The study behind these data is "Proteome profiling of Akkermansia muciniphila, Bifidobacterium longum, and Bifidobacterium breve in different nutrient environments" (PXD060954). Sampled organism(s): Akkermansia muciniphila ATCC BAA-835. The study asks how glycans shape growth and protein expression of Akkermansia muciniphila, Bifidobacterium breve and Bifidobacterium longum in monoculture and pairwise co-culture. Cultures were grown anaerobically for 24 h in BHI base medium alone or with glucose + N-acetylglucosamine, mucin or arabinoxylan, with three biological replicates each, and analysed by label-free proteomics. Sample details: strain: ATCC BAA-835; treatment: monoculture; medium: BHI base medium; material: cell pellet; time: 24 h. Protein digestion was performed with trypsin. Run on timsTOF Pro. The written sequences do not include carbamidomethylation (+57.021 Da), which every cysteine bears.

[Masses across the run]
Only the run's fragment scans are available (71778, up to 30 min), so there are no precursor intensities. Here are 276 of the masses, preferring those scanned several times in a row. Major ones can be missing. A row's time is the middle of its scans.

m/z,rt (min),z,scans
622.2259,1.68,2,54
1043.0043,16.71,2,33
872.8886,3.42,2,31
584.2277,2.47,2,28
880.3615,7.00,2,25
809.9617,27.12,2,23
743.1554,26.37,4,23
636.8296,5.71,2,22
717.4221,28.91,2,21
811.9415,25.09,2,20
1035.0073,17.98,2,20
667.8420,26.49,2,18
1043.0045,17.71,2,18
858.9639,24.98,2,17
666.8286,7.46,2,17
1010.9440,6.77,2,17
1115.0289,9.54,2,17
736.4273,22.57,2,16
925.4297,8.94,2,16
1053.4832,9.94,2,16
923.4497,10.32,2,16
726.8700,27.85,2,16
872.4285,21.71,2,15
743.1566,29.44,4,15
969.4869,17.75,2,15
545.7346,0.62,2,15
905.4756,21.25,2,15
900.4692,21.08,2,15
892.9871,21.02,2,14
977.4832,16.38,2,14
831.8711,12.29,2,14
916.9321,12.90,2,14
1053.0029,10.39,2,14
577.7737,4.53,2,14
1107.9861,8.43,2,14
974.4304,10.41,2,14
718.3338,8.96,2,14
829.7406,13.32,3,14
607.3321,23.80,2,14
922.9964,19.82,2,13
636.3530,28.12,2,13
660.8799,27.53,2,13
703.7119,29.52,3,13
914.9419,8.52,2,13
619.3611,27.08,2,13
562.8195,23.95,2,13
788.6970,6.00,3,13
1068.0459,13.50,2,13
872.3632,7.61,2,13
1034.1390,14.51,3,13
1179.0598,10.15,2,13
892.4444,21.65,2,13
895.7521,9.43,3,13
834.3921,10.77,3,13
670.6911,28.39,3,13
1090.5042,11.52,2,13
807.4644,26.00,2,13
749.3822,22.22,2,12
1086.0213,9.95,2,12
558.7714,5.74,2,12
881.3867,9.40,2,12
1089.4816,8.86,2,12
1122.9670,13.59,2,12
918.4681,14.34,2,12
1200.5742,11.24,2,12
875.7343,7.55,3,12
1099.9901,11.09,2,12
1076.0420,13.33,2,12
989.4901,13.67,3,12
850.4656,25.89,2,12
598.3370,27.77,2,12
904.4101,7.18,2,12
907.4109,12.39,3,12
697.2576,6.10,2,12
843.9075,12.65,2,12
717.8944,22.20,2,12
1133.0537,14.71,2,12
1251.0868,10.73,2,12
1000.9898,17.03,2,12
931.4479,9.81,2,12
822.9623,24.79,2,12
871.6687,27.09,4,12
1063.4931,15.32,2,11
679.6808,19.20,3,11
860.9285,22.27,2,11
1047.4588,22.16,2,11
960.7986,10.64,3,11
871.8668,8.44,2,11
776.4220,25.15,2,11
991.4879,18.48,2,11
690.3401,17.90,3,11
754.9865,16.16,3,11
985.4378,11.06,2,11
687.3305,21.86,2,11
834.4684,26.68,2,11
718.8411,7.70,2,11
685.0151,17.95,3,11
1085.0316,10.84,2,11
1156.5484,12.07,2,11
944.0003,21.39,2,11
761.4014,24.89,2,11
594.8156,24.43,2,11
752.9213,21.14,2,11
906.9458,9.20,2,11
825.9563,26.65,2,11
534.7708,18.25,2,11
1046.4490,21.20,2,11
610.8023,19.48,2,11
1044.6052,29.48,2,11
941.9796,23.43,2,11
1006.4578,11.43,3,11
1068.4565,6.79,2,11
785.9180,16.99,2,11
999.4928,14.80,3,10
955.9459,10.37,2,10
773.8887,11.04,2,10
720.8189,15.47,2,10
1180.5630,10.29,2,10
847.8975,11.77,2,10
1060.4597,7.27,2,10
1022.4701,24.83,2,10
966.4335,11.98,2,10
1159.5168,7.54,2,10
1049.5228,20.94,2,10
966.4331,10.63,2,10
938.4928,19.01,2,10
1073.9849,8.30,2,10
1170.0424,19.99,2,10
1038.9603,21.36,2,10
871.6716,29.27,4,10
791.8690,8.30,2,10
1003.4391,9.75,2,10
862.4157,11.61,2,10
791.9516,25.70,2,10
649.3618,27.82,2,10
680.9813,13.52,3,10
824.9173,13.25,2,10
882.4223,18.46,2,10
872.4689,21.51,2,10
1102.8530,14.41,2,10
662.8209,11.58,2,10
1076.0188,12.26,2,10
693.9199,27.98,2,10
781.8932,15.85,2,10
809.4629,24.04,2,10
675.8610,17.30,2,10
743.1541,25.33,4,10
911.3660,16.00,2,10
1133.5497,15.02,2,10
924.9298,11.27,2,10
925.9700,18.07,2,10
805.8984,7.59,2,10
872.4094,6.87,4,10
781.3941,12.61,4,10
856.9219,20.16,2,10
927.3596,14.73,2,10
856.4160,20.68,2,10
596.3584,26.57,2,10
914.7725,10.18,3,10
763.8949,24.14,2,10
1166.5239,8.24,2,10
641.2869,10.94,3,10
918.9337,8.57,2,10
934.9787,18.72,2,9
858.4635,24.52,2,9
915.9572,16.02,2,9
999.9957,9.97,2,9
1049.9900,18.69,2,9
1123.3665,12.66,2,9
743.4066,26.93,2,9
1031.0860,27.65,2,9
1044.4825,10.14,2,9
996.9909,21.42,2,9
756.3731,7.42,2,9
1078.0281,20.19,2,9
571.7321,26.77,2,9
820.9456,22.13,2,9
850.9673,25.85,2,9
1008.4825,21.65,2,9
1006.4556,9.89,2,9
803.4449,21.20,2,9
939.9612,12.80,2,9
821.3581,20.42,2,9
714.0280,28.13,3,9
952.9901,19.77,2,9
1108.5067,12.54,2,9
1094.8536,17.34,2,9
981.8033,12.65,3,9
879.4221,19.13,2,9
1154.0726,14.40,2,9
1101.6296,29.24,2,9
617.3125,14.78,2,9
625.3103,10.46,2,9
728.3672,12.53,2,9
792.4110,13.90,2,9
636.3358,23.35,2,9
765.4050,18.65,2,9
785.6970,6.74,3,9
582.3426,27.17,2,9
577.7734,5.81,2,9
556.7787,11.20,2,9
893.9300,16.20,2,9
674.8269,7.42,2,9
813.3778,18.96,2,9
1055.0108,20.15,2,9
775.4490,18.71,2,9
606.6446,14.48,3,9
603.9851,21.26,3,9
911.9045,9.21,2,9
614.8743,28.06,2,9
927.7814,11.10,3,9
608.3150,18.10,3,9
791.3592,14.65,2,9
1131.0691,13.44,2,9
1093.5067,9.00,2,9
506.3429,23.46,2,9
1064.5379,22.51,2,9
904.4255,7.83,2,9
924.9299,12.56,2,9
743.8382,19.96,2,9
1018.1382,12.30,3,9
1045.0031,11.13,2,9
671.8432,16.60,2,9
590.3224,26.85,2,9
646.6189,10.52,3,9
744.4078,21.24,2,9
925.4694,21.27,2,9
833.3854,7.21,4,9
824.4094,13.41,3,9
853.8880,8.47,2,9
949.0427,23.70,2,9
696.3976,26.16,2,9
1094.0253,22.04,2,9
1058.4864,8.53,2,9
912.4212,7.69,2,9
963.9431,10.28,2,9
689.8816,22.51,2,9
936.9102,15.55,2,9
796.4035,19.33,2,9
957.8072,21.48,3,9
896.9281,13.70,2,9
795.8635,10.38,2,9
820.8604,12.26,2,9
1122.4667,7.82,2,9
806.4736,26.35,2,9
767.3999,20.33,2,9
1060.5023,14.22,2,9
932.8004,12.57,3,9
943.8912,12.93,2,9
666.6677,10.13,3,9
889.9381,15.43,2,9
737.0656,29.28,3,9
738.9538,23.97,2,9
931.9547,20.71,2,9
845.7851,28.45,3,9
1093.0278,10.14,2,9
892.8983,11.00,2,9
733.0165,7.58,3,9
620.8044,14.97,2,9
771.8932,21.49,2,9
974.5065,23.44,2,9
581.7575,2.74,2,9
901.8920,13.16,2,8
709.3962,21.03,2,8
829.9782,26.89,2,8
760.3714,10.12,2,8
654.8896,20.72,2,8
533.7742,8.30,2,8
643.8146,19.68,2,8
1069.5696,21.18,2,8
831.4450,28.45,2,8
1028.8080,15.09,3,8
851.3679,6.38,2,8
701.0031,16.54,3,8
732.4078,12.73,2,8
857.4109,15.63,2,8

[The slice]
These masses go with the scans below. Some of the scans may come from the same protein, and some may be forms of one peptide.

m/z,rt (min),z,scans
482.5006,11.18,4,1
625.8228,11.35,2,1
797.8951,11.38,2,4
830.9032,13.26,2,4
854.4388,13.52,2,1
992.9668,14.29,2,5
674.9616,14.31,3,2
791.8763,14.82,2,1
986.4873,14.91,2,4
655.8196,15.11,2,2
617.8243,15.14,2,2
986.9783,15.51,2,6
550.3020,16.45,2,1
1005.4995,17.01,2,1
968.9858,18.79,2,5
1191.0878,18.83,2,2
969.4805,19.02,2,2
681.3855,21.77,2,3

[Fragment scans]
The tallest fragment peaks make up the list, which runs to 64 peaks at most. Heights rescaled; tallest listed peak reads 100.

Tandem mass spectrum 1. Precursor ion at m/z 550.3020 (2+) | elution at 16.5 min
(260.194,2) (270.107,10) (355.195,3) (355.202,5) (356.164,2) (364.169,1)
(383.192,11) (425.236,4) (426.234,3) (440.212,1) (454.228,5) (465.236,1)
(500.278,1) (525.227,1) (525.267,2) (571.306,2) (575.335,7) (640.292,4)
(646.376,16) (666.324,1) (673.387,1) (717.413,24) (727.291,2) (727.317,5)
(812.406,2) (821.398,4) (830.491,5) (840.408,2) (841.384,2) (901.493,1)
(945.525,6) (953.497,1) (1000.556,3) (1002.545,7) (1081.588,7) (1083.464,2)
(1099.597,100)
Assignments: 260.19: y2 | 575.34: y5 | 646.38: y6 | 717.41: y7 | 830.49: y8 | 945.53: y9 | 1002.55: y10 | 270.11: b3 | 383.19: b4 | 454.23: b5 | 525.27: b6 | 640.29: b7 | 727.32: b8 | 840.41: b9 | 953.50: b10 | 355.20: a4 | 426.23: a5 | 1099.60: prec
Ranking:
1) PGDLAADSILK | 0.99
Protein: Outer membrane autotransporter barrel domain protein (Amuc_1283, B2URM3)

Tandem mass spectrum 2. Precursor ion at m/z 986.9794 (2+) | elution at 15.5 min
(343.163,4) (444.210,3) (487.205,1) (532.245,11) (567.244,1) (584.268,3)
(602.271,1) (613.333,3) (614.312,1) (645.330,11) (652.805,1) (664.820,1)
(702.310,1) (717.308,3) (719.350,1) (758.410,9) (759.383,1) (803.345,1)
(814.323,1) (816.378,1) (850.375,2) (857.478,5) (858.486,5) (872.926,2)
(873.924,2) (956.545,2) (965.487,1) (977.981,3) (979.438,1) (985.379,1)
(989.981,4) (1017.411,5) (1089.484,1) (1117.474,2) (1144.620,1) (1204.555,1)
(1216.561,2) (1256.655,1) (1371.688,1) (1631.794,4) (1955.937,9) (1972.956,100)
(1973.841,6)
Assignments: 532.25: y4 | 645.33: y5 | 758.41: y6 | 857.48: y7 | 956.55: y8 | 1256.66: y12 | 1371.69: y13 | 872.93: y17++ | 343.16: b3 | 444.21: b4 | 602.27: b6 | 717.31: b7 | 1017.41: b11 | 584.27: b6-H2O | 814.32: b9-NH3 | 977.98: prec-H2O++ | 1972.96: prec | 858.49: y7 M+1
Ranking:
1) VENTSADGGN(+0.98)AVVILNNER | 0.85
2) other | 0.15
Protein: Outer membrane autotransporter barrel domain protein (Amuc_1283, B2URM3)

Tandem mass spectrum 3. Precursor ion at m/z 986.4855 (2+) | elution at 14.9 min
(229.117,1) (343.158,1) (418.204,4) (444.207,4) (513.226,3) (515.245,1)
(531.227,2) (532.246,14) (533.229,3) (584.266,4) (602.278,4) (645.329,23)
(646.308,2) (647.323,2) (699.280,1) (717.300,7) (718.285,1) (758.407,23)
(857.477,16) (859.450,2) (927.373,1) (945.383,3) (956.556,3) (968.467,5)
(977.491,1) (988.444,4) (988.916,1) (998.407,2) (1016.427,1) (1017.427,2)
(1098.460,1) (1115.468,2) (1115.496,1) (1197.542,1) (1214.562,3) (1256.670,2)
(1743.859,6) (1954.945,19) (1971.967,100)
Relative to scan 2, this peptide measures about 0.99 Da lighter. Shared peaks include scan 2's b4, b6, b7, y4, y5, y6, y7 and y8. Moved by the same mass: that scan's b11 to 1016.43.
Assignments: 418.20: y3 | 532.25: y4 | 645.33: y5 | 758.41: y6 | 857.48: y7 | 956.56: y8 | 1743.86: y17 | 229.12: b2 | 343.16: b3 | 444.21: b4 | 602.28: b6 | 717.30: b7 | 945.38: b10 | 1016.43: b11 | 1115.50: b12 | 1214.56: b13 | 513.23: b5-H2O | 584.27: b6-H2O | 699.28: b7-H2O | 927.37: b10-H2O | 998.41: b11-H2O | 1098.46: b12-NH3 | 1197.54: b13-NH3 | 977.49: prec-H2O++ | 1971.97: prec
Ranking:
1) VENTSADGGNAVVILNNER | 0.99
Protein: Outer membrane autotransporter barrel domain protein (Amuc_1283, B2URM3)

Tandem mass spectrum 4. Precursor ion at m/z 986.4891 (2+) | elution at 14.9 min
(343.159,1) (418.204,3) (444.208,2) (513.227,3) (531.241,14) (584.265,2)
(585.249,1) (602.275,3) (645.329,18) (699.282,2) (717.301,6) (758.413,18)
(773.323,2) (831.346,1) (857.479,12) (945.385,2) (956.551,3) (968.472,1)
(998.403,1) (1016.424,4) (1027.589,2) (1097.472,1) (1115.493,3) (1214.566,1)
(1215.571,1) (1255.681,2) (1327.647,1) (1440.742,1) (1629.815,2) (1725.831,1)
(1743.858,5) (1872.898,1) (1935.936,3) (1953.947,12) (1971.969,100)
Same precursor as scan 3 and at about the same time. Shared peaks include that scan's b12, b13, y3, y5, y6, y7, y8 and y17.
Assignments: 418.20: y3 | 645.33: y5 | 758.41: y6 | 857.48: y7 | 956.55: y8 | 1027.59: y9 | 1255.68: y12 | 1629.82: y16 | 1743.86: y17 | 1872.90: y18 | 343.16: b3 | 444.21: b4 | 531.24: b5 | 602.28: b6 | 717.30: b7 | 831.35: b9 | 945.39: b10 | 1016.42: b11 | 1115.49: b12 | 1214.57: b13 | 1327.65: b14 | 1440.74: b15 | 1725.83: y17-H2O | 513.23: b5-H2O | 584.27: b6-H2O | 585.25: b6-NH3 | 1097.47: b12-H2O | 1971.97: prec | 1215.57: b13 M+1
Ranking:
1) VENTSADGGNAVVILNNER | 0.99
Protein: Outer membrane autotransporter barrel domain protein (Amuc_1283, B2URM3)

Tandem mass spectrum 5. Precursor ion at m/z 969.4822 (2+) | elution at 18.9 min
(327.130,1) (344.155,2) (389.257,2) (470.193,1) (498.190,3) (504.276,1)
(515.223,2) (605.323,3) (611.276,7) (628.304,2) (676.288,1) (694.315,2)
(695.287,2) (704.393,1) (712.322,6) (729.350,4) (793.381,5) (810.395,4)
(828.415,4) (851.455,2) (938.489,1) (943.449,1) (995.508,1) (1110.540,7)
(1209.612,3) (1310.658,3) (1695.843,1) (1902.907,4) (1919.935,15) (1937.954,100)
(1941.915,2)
Assignments: 389.26: y3 | 504.28: y4 | 605.32: y5 | 704.39: y6 | 851.46: y7 | 938.49: y8 | 995.51: y9 | 1110.54: y10 | 1209.61: y11 | 1310.66: y12 | 1695.84: y16 | 344.16: b3 | 515.22: b5 | 628.30: b6 | 729.35: b7 | 828.42: b8 | 943.45: b9 | 327.13: b3-NH3 | 498.19: b5-NH3 | 611.28: b6-NH3 | 712.32: b7-NH3 | 810.40: b8-H2O | 1937.95: prec
Ranking:
1) QNTGNLTVN(+0.98)GSFVTDTLR | 0.99
Protein: Outer membrane autotransporter barrel domain protein (Amuc_1283, B2URM3)

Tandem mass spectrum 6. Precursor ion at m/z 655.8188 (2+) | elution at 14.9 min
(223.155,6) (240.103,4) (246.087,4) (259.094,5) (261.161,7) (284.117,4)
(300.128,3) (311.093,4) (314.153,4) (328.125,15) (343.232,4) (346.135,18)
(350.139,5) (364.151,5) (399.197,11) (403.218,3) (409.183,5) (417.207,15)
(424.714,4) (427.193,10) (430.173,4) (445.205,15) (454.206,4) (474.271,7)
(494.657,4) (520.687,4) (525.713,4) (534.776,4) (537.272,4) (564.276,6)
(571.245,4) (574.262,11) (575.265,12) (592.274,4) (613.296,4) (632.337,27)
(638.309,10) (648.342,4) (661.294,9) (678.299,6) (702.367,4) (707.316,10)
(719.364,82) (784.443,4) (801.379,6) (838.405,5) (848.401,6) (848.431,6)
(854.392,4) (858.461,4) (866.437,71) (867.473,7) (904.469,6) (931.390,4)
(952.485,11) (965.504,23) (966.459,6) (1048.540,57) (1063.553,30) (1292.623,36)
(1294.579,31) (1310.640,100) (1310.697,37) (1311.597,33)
Assignments: 474.27: y4 | 632.34: y6 | 719.36: y7 | 866.44: y8 | 965.50: y9 | 346.14: b5 | 445.21: b6 | 592.27: b7 | 848.43: y8-H2O | 424.71: y8-H2O++ | 328.13: b5-H2O | 427.19: b6-H2O | 574.26: b7-H2O | 661.29: b8-H2O | 417.21: a6 | 564.28: a7 | 1310.64: prec
Ranking:
1) SGGGSVFSGTLEGR | 0.90
Protein: Outer membrane autotransporter barrel domain protein (Amuc_1283, B2URM3)

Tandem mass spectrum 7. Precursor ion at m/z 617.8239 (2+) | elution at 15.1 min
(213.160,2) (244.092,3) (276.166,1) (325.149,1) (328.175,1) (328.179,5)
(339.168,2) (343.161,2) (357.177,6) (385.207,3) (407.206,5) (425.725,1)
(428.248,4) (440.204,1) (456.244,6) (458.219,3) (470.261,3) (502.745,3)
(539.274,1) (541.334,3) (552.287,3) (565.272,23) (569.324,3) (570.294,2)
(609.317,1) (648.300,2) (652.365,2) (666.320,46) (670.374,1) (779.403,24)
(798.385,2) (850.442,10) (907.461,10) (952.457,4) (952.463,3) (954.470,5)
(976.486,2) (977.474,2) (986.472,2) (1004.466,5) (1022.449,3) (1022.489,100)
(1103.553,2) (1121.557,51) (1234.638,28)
Assignments: 276.17: y2 | 407.21: y3 | 565.27: y5 | 666.32: y6 | 779.40: y7 | 850.44: y8 | 425.73: y8++ | 907.46: y9 | 1022.49: y10 | 1121.56: y11 | 213.16: b2 | 385.21: b4 | 456.24: b5 | 569.32: b6 | 670.37: b7 | 325.15: y6-NH3++ | 502.75: y10-H2O++ | 1103.55: y11-H2O | 652.37: b7-H2O | 428.25: a5 | 541.33: a6 | 609.32: prec-NH3++ | 1234.64: prec | 244.09: internal N(+0.98)GA | 343.16: internal VN(+0.98)GA | 357.18: internal N(+0.98)GAL
Ranking:
1) IVN(+0.98)GALTSAMTR | 0.99
Protein: Outer membrane autotransporter barrel domain protein (Amuc_1283, B2URM3)

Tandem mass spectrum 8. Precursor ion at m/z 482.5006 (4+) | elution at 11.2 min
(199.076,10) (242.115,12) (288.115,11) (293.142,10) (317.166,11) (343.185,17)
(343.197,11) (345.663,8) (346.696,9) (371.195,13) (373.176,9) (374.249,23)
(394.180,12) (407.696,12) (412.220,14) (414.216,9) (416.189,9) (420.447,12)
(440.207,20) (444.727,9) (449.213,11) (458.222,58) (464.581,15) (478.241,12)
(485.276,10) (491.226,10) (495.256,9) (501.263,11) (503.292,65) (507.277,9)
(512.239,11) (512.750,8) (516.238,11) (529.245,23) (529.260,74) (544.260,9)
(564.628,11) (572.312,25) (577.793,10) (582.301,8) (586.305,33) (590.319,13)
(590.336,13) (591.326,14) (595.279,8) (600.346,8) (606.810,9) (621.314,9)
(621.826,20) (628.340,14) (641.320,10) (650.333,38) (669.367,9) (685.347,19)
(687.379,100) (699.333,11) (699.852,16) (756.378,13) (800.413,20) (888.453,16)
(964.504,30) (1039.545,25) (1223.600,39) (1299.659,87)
Assignments: 374.25: y3 | 503.29: y4 | 590.32: y5 | 687.38: y6 | 888.45: y8 | 444.73: y8++ | 586.31: y11++ | 621.83: y12++ | 1299.66: y13 | 650.33: y13++ | 343.20: b3 | 458.22: b4 | 529.26: b5 | 628.34: b6 | 685.35: b7 | 343.19: b7++ | 756.38: b8 | 1039.55: b11 | 485.28: y4-H2O | 572.31: y5-H2O | 669.37: y6-H2O | 577.79: y11-NH3++ | 641.32: y13-H2O++ | 440.21: b4-H2O | 512.24: b5-NH3 | 1223.60: b13-NH3 | 501.26: a5 | 478.24: prec-NH3++++
Ranking:
1) KVDDAVGALT(-18.01)SSNPSEAKR | 0.50
2) KVDDAVGALTS(-18.01)SNPSEAKR | 0.35
Protein: Outer membrane autotransporter barrel domain protein (Amuc_1283, B2URM3)

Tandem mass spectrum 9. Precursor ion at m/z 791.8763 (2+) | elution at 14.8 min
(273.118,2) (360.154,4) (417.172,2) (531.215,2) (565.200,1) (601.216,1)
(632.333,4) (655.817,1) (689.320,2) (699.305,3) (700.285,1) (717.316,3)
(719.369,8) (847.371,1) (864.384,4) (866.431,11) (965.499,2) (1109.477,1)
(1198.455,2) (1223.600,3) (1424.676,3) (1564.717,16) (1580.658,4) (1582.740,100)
Compared with scan 6, the neutral mass is about 272.12 Da heavier. Recurring here: that scan's y6, y7, y8 and y9. Shifted by that mass: scan 6's b6 to 717.32 (b9 here), b7 to 864.38 (b10 here).
Assignments: 632.33: y6 | 719.37: y7 | 866.43: y8 | 965.50: y9 | 1223.60: y13 | 655.82: y14++ | 1424.68: y15 | 273.12: b3 | 360.15: b4 | 417.17: b5 | 531.22: b7 | 717.32: b9 | 864.38: b10 | 1109.48: b13 | 601.22: b8-NH3 | 699.31: b9-H2O | 700.29: b9-NH3 | 689.32: a9 | 1582.74: prec
Ranking:
1) TGNSGGGSVFSGTLEGR | 0.99
Protein: Outer membrane autotransporter barrel domain protein (Amuc_1283, B2URM3)

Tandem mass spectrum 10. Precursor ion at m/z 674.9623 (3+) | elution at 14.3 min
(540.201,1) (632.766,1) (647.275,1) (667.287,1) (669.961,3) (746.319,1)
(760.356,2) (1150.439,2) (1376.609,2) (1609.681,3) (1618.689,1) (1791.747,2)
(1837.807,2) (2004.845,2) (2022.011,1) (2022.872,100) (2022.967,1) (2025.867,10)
Assignments: 647.28: y6 | 760.36: y7 | 1609.68: y16 | 1150.44: b12 | 1376.61: b14 | 1791.75: b18 | 2022.87: prec
Ranking:
1) ADNINQDAAGAAIIDQGDGR + a calcium ion in place of two protons (+37.947 Da) (site open) | 0.40
2) other | 0.60
Protein: Outer membrane autotransporter barrel domain protein (Amuc_1283, B2URM3), if the peptide is right

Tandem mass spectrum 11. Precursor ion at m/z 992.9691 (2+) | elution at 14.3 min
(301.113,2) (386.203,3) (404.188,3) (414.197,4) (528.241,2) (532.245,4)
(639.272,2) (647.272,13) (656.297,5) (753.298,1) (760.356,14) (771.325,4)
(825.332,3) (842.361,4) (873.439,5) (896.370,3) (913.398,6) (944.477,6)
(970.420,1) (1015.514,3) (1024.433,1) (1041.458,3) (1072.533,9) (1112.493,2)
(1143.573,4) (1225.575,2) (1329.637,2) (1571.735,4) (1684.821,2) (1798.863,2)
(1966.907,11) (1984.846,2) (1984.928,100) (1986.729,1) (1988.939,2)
Assignments: 404.19: y4 | 532.25: y5 | 647.27: y6 | 760.36: y7 | 873.44: y8 | 944.48: y9 | 1015.51: y10 | 1072.53: y11 | 1143.57: y12 | 1329.64: y14 | 1571.74: y16 | 1684.82: y17 | 1798.86: y18 | 301.11: b3 | 414.20: b4 | 528.24: b5 | 656.30: b6 | 771.33: b7 | 842.36: b8 | 913.40: b9 | 970.42: b10 | 1041.46: b11 | 1112.49: b12 | 1225.58: b13 | 639.27: b6-NH3 | 825.33: b8-NH3 | 896.37: b9-NH3 | 1024.43: b11-NH3 | 386.20: a4 | 1984.93: prec
Ranking:
1) ADNINQDAAGAAIIDQGDGR | 0.99
Protein: Outer membrane autotransporter barrel domain protein (Amuc_1283, B2URM3)

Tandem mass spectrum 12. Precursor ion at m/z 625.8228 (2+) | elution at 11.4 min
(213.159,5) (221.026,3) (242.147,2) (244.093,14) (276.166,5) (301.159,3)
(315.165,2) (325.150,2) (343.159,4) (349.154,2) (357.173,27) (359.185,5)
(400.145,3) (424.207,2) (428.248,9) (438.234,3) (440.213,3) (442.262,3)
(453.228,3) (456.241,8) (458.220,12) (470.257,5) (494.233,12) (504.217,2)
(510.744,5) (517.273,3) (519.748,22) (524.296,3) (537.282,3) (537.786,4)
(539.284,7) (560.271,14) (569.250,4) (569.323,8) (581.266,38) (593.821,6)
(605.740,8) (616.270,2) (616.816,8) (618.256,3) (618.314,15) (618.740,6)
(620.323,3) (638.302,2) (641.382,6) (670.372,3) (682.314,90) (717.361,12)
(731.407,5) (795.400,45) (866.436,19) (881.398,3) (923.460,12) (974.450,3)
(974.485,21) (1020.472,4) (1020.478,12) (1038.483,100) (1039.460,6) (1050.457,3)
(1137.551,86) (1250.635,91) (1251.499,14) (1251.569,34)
Against scan 7, the neutral mass is about 16.00 Da heavier. Recurring here: scan 7's b2, b5, b6, b7 and y2. Shifted by that mass: scan 7's y5 to 581.27, y6 to 682.31, y7 to 795.40, y8 to 866.44, y9 to 923.46.
Assignments: 276.17: y2 | 494.23: y4 | 581.27: y5 | 682.31: y6 | 795.40: y7 | 866.44: y8 | 923.46: y9 | 1038.48: y10 | 519.75: y10++ | 1137.55: y11 | 213.16: b2 | 456.24: b5 | 569.32: b6 | 670.37: b7 | 517.27: y5-CH4SO | 618.31: y6-CH4SO | 453.23: y9-H2O++ | 974.49: y10-CH4SO | 1020.48: y10-H2O | 510.74: y10-H2O++ | 560.27: y11-H2O++ | 438.23: b5-H2O | 428.25: a5 | 593.82: prec-CH4SO++ | 616.82: prec-H2O++ | 1250.64: prec | 242.15: internal GAL | 244.09: internal N(+0.98)GA | 343.16: internal VN(+0.98)GA | 357.17: internal N(+0.98)GAL
Ranking:
1) IVN(+0.98)GALTSAM(+15.99)TR | 0.99
Protein: Outer membrane autotransporter barrel domain protein (Amuc_1283, B2URM3)

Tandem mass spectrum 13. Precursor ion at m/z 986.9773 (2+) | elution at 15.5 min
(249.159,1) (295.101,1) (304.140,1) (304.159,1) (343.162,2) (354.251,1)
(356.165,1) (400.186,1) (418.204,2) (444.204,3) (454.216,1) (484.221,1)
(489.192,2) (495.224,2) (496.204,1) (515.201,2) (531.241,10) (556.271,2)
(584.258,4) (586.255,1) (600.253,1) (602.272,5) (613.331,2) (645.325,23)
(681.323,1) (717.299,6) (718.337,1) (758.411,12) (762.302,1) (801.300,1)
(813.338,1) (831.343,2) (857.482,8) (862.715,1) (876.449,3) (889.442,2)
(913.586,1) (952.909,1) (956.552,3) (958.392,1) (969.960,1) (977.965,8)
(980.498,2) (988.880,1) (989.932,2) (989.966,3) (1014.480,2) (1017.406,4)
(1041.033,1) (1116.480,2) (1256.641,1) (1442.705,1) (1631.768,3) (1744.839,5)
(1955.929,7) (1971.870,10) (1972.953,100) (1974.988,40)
The same precursor as scan 2 and at about the same time. Shared peaks include that scan's b6, b7, b11, y5, y6, y7, y8 and y12.
Assignments: 304.16: y2 | 418.20: y3 | 645.33: y5 | 758.41: y6 | 857.48: y7 | 956.55: y8 | 1256.64: y12 | 1442.71: y14 | 1744.84: y17 | 343.16: b3 | 444.20: b4 | 531.24: b5 | 602.27: b6 | 717.30: b7 | 831.34: b9 | 1017.41: b11 | 1116.48: b12 | 400.19: y3-H2O | 584.26: b6-H2O | 813.34: b9-H2O | 977.97: prec-H2O++ | 1972.95: prec
Ranking:
1) VENTSADGGN(+0.98)AVVILNNER | 0.95
Protein: Outer membrane autotransporter barrel domain protein (Amuc_1283, B2URM3)

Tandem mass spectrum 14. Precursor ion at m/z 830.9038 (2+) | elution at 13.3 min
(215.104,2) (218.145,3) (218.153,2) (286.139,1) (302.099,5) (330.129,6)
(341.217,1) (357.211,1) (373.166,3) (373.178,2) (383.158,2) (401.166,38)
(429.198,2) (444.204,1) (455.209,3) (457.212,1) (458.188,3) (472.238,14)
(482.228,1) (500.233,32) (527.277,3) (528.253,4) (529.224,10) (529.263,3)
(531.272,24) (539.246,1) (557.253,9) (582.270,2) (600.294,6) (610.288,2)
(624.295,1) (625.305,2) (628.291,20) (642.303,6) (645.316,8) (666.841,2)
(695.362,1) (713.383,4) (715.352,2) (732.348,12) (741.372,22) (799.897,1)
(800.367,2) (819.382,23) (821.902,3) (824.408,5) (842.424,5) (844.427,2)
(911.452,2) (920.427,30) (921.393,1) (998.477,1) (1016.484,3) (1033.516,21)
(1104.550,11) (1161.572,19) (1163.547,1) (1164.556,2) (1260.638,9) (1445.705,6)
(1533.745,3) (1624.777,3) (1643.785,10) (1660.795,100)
Assignments: 218.15: y2 | 531.27: y5 | 645.32: y6 | 732.35: y7 | 819.38: y8 | 920.43: y9 | 1033.52: y10 | 1104.55: y11 | 1161.57: y12 | 1260.64: y13 | 215.10: b2 | 330.13: b3 | 401.17: b4 | 500.23: b5 | 557.25: b6 | 628.29: b7 | 741.37: b8 | 842.42: b9 | 1016.48: b11 | 383.16: b4-H2O | 482.23: b5-H2O | 539.25: b6-H2O | 610.29: b7-H2O | 824.41: b9-H2O | 911.45: b10-H2O | 998.48: b11-H2O | 472.24: a5 | 529.26: a6 | 600.29: a7 | 713.38: a8 | 821.90: prec-H2O++ | 1660.80: prec | 286.14: internal DAV | 302.10: internal DDA | 341.22: internal VGAL
Ranking:
1) VDDAVGALTSSNPSEAK | 0.99
Protein: Outer membrane autotransporter barrel domain protein (Amuc_1283, B2URM3)

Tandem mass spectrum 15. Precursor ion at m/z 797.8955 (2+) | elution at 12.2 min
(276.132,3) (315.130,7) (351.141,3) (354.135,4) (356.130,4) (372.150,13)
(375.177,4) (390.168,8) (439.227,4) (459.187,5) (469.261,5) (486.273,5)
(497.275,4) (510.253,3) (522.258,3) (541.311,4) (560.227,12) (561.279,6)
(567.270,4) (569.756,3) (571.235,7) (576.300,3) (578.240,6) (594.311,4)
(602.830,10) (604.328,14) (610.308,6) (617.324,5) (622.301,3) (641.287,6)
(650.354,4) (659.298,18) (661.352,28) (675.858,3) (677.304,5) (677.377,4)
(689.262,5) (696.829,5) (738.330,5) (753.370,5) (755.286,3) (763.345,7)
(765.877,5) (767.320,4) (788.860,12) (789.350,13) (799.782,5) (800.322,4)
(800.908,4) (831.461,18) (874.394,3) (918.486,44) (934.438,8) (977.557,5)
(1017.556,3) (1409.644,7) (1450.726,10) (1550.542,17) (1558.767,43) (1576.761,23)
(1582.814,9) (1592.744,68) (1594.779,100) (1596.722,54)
Assignments: 604.33: y6 | 661.35: y7 | 831.46: y9 | 918.49: y10 | 1017.56: y11 | 1450.73: y16 | 390.17: b5 | 578.24: b7 | 677.30: b8 | 934.44: b11 | 594.31: y13-H2O++ | 315.13: b4-H2O | 372.15: b5-H2O | 459.19: b6-H2O | 560.23: b7-H2O | 659.30: b8-H2O | 1594.78: prec
Ranking:
1) GSTSGSTVSGIGGEGTLK | 0.90
Protein: Outer membrane autotransporter barrel domain protein (Amuc_1283, B2URM3)

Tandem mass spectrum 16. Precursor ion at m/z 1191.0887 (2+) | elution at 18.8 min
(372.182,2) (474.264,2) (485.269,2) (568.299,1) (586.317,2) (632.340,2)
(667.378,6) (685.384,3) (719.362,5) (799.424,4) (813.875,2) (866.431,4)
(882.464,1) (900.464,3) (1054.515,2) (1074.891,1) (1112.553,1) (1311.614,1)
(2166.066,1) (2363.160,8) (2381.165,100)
Relative to scan 6, this peptide measures about 1070.54 Da heavier. The peaks in common include that scan's y4, y7 and y8.
Assignments: 474.26: y4 | 719.36: y7 | 866.43: y8 | 2166.07: y23 | 372.18: b5 | 485.27: b6 | 586.32: b7 | 685.38: b8 | 799.42: b9 | 900.46: b10 | 568.30: b7-H2O | 667.38: b8-H2O | 882.46: b10-H2O | 1054.52: b12-NH3 | 1311.61: b16-H2O | 2381.17: prec
Ranking:
1) SAGGVLTVNTGNSGGGSVFSGTLEGR | 0.90
Protein: Outer membrane autotransporter barrel domain protein (Amuc_1283, B2URM3)

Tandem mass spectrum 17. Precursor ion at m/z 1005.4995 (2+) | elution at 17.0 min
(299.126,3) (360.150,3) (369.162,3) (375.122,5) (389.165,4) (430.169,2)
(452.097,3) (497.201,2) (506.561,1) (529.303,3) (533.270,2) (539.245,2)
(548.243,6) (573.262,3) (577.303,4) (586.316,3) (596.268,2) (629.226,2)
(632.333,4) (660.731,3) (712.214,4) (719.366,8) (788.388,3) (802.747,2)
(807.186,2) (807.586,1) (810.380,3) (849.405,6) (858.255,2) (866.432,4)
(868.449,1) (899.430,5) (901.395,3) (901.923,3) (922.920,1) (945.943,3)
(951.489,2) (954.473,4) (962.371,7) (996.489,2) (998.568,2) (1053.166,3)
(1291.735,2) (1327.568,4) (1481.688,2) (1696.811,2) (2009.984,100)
Relative to scan 9, this peptide measures about 427.25 Da heavier. Recurring here: scan 9's y6, y7 and y8.
Assignments: 632.33: y6 | 719.37: y7 | 866.43: y8 | 1481.69: y16 | 529.30: b5 | 586.32: b6 | 849.41: y8-NH3 | 996.49: prec-H2O++ | 2009.98: prec
Ranking:
1) LTVNTGNSGGGSVFSGTLEGR | 0.90
Protein: Outer membrane autotransporter barrel domain protein (Amuc_1283, B2URM3)

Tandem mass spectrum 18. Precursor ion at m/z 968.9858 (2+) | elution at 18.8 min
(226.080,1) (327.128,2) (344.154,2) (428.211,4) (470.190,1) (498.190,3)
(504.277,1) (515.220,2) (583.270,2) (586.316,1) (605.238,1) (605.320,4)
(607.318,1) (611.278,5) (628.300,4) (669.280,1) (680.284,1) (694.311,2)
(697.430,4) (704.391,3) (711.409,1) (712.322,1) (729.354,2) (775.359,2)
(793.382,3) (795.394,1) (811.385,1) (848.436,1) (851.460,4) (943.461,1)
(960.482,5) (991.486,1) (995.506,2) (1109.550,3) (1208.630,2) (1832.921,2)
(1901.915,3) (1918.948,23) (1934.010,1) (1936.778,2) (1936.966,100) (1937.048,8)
Against scan 5, the neutral mass is about 0.99 Da lighter. Shared peaks include that scan's b5, b6, b7, y4, y5, y6, y7 and y9. Shifted by that mass: scan 5's y10 to 1109.55, y11 to 1208.63.
Assignments: 504.28: y4 | 605.32: y5 | 704.39: y6 | 851.46: y7 | 995.51: y9 | 1109.55: y10 | 1208.63: y11 | 344.15: b3 | 515.22: b5 | 628.30: b6 | 729.35: b7 | 226.08: b2-NH3 | 327.13: b3-NH3 | 498.19: b5-NH3 | 611.28: b6-NH3 | 712.32: b7-NH3 | 811.39: b8-NH3 | 960.48: prec-NH3++ | 1936.97: prec
Ranking:
1) QNTGNLTVNGSFVTDTLR | 0.99
Protein: Outer membrane autotransporter barrel domain protein (Amuc_1283, B2URM3)

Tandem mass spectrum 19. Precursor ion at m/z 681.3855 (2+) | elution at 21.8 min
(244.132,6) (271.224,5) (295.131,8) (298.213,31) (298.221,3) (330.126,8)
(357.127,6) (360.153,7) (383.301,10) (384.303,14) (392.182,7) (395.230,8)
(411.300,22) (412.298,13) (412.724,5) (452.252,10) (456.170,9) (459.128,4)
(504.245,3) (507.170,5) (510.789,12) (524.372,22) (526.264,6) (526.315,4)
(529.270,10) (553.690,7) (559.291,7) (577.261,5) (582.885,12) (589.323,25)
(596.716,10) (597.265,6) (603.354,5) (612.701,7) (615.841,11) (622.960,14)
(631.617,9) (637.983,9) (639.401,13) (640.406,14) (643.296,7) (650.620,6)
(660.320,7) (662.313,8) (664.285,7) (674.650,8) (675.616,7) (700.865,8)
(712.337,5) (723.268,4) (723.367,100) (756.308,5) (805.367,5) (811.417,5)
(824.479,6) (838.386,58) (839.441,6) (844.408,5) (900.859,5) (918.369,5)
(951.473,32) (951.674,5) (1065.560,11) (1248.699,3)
Assignments: 452.25: y4 | 723.37: y7 | 838.39: y8 | 951.47: y9 | 589.32: y11++ | 1248.70: y12 | 298.21: b3 | 411.30: b4 | 524.37: b5 | 639.40: b6 | 615.84: y12-H2O++ | 383.30: a4 | 577.26: internal PSSSAF
Ranking:
1) LAILLDPSSSAFK | 0.99
Protein: Outer membrane autotransporter barrel domain protein (Amuc_1283, B2URM3)

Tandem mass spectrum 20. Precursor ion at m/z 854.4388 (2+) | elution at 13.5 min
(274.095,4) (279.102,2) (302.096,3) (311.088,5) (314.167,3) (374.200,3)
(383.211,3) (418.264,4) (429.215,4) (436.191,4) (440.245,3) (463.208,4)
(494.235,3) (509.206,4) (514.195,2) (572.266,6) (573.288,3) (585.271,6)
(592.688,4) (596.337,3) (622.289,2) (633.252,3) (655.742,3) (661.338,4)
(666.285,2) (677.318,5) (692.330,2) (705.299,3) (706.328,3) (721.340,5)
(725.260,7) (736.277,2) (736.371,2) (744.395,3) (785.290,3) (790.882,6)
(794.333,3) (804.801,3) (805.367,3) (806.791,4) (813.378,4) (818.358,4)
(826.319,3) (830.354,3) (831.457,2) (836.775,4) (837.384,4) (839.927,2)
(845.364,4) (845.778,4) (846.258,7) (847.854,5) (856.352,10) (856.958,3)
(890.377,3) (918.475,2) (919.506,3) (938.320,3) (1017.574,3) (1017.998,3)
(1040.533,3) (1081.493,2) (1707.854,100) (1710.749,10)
Against scan 15, this peptide measures about 113.09 Da heavier. The peaks in common include scan 15's y7, y9, y10 and y11.
Assignments: 418.26: y4 | 661.34: y7 | 831.46: y9 | 918.48: y10 | 1017.57: y11 | 572.27: b7-H2O
Ranking:
1) LGSTSGSTVSGIGGEGTLK | 0.80
2) other | 0.20
Protein: Outer membrane autotransporter barrel domain protein (Amuc_1283, B2URM3), if the peptide is right

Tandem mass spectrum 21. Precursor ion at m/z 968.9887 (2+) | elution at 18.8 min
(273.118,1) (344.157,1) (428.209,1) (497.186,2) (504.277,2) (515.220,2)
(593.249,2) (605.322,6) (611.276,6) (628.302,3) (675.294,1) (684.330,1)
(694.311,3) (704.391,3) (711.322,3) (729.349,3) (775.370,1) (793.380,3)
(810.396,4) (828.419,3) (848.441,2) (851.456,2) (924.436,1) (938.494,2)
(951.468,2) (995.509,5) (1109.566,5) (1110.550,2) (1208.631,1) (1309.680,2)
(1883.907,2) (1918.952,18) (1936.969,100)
Same precursor as scan 18 and at about the same time. Shared peaks include that scan's b7, y4, y5, y6, y7, y9, y10 and y11.
Assignments: 504.28: y4 | 605.32: y5 | 704.39: y6 | 851.46: y7 | 938.49: y8 | 995.51: y9 | 1109.57: y10 | 1208.63: y11 | 1309.68: y12 | 344.16: b3 | 515.22: b5 | 628.30: b6 | 729.35: b7 | 828.42: b8 | 611.28: b6-NH3 | 810.40: b8-H2O | 924.44: b9-H2O | 1936.97: prec | 273.12: internal NTG
Ranking:
1) QNTGNLTVNGSFVTDTLR | 0.99
Protein: Outer membrane autotransporter barrel domain protein (Amuc_1283, B2URM3)

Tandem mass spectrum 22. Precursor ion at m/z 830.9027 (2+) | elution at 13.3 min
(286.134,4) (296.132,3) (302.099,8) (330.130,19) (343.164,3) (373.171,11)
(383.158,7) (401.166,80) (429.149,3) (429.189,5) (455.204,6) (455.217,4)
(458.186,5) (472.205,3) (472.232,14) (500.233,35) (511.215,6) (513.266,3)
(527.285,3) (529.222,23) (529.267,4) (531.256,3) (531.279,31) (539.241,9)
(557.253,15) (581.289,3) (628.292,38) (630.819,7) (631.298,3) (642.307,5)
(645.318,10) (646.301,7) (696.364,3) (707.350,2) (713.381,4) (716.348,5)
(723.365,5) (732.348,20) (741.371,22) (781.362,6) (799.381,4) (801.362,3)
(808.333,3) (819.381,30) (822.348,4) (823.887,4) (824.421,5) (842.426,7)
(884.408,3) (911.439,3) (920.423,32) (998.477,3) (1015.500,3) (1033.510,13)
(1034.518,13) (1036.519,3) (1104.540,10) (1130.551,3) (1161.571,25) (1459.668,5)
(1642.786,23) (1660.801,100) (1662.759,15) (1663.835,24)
Same precursor as scan 14 and at about the same time. The peaks in common include scan 14's y5, y6, y7, y8, y9, y10, y11 and y12.
Assignments: 531.28: y5 | 645.32: y6 | 732.35: y7 | 819.38: y8 | 920.42: y9 | 1033.51: y10 | 1104.54: y11 | 1161.57: y12 | 581.29: y12++ | 630.82: y13++ | 781.36: y16++ | 330.13: b3 | 401.17: b4 | 500.23: b5 | 557.25: b6 | 628.29: b7 | 741.37: b8 | 842.43: b9 | 1130.55: b12 | 513.27: y5-H2O | 801.36: y8-H2O | 1015.50: y10-H2O | 383.16: b4-H2O | 539.24: b6-H2O | 723.37: b8-H2O | 824.42: b9-H2O | 911.44: b10-H2O | 998.48: b11-H2O | 373.17: a4 | 713.38: a8 | 1660.80: prec | 302.10: internal DDA | 1034.52: y10 M+1
Ranking:
1) VDDAVGALTSSNPSEAK | 0.99
Protein: Outer membrane autotransporter barrel domain protein (Amuc_1283, B2URM3)

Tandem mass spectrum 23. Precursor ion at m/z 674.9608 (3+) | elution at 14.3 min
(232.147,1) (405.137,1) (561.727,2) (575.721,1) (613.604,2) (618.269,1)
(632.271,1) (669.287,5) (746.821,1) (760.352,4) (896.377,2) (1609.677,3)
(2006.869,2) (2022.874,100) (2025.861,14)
Assignments: 760.35: y7 | 1609.68: y16 | 669.29: prec-NH3+++ | 2022.87: prec
Ranking:
1) ADNINQDAAGAAIIDQGDGR with a calcium ion in place of two protons (+37.947 Da); the site is not settled | 0.40
2) other | 0.60
Protein: Outer membrane autotransporter barrel domain protein (Amuc_1283, B2URM3), if the peptide is right

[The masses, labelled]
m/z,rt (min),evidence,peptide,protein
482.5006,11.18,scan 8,KVDDAVGALT(-18.01)SSNPSEAKR (site uncertain),Outer membrane autotransporter barrel domain protein (B2URM3)
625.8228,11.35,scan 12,IVN(+0.98)GALTSAM(+15.99)TR,Outer membrane autotransporter barrel domain protein (B2URM3)
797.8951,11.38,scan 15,GSTSGSTVSGIGGEGTLK,Outer membrane autotransporter barrel domain protein (B2URM3)
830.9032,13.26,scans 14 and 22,VDDAVGALTSSNPSEAK,Outer membrane autotransporter barrel domain protein (B2URM3)
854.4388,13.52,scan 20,LGSTSGSTVSGIGGEGTLK (uncertain),"Outer membrane autotransporter barrel domain protein (B2URM3), if the peptide is right"
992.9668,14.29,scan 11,ADNINQDAAGAAIIDQGDGR,Outer membrane autotransporter barrel domain protein (B2URM3)
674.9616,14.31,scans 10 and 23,"ADNINQDAAGAAIIDQGDGR and a calcium ion in place of two protons (+37.947 Da), position not fixed by the fragments (only a guess)","Outer membrane autotransporter barrel domain protein (B2URM3), if the peptide is right"
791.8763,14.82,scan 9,TGNSGGGSVFSGTLEGR,Outer membrane autotransporter barrel domain protein (B2URM3)
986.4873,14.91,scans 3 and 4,VENTSADGGNAVVILNNER,Outer membrane autotransporter barrel domain protein (B2URM3)
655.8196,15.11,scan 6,SGGGSVFSGTLEGR,Outer membrane autotransporter barrel domain protein (B2URM3)
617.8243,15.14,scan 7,IVN(+0.98)GALTSAMTR,Outer membrane autotransporter barrel domain protein (B2URM3)
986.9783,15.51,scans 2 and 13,VENTSADGGN(+0.98)AVVILNNER,Outer membrane autotransporter barrel domain protein (B2URM3)
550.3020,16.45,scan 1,PGDLAADSILK,Outer membrane autotransporter barrel domain protein (B2URM3)
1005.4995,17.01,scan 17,LTVNTGNSGGGSVFSGTLEGR,Outer membrane autotransporter barrel domain protein (B2URM3)
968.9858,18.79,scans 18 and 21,QNTGNLTVNGSFVTDTLR,Outer membrane autotransporter barrel domain protein (B2URM3)
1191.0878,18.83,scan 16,SAGGVLTVNTGNSGGGSVFSGTLEGR,Outer membrane autotransporter barrel domain protein (B2URM3)
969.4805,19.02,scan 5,QNTGNLTVN(+0.98)GSFVTDTLR,Outer membrane autotransporter barrel domain protein (B2URM3)
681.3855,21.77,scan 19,LAILLDPSSSAFK,Outer membrane autotransporter barrel domain protein (B2URM3)

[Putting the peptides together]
- Scans 1, 2, 3, 4, 5, 6, 7, 8, 9, 11, 12, 13, 14, 15, 16, 17, 18, 19, 21 and 22: 13 peptides of Outer membrane autotransporter barrel domain protein (Amuc_1283, B2URM3). These scans cover residues 2020-2031, 2091-2110, 2252-2270, 2303-2320, 2431-2474, 2598-2610 and 2657-2686 of its 3015 residues. Scans 10, 20 and 23 may belong here too.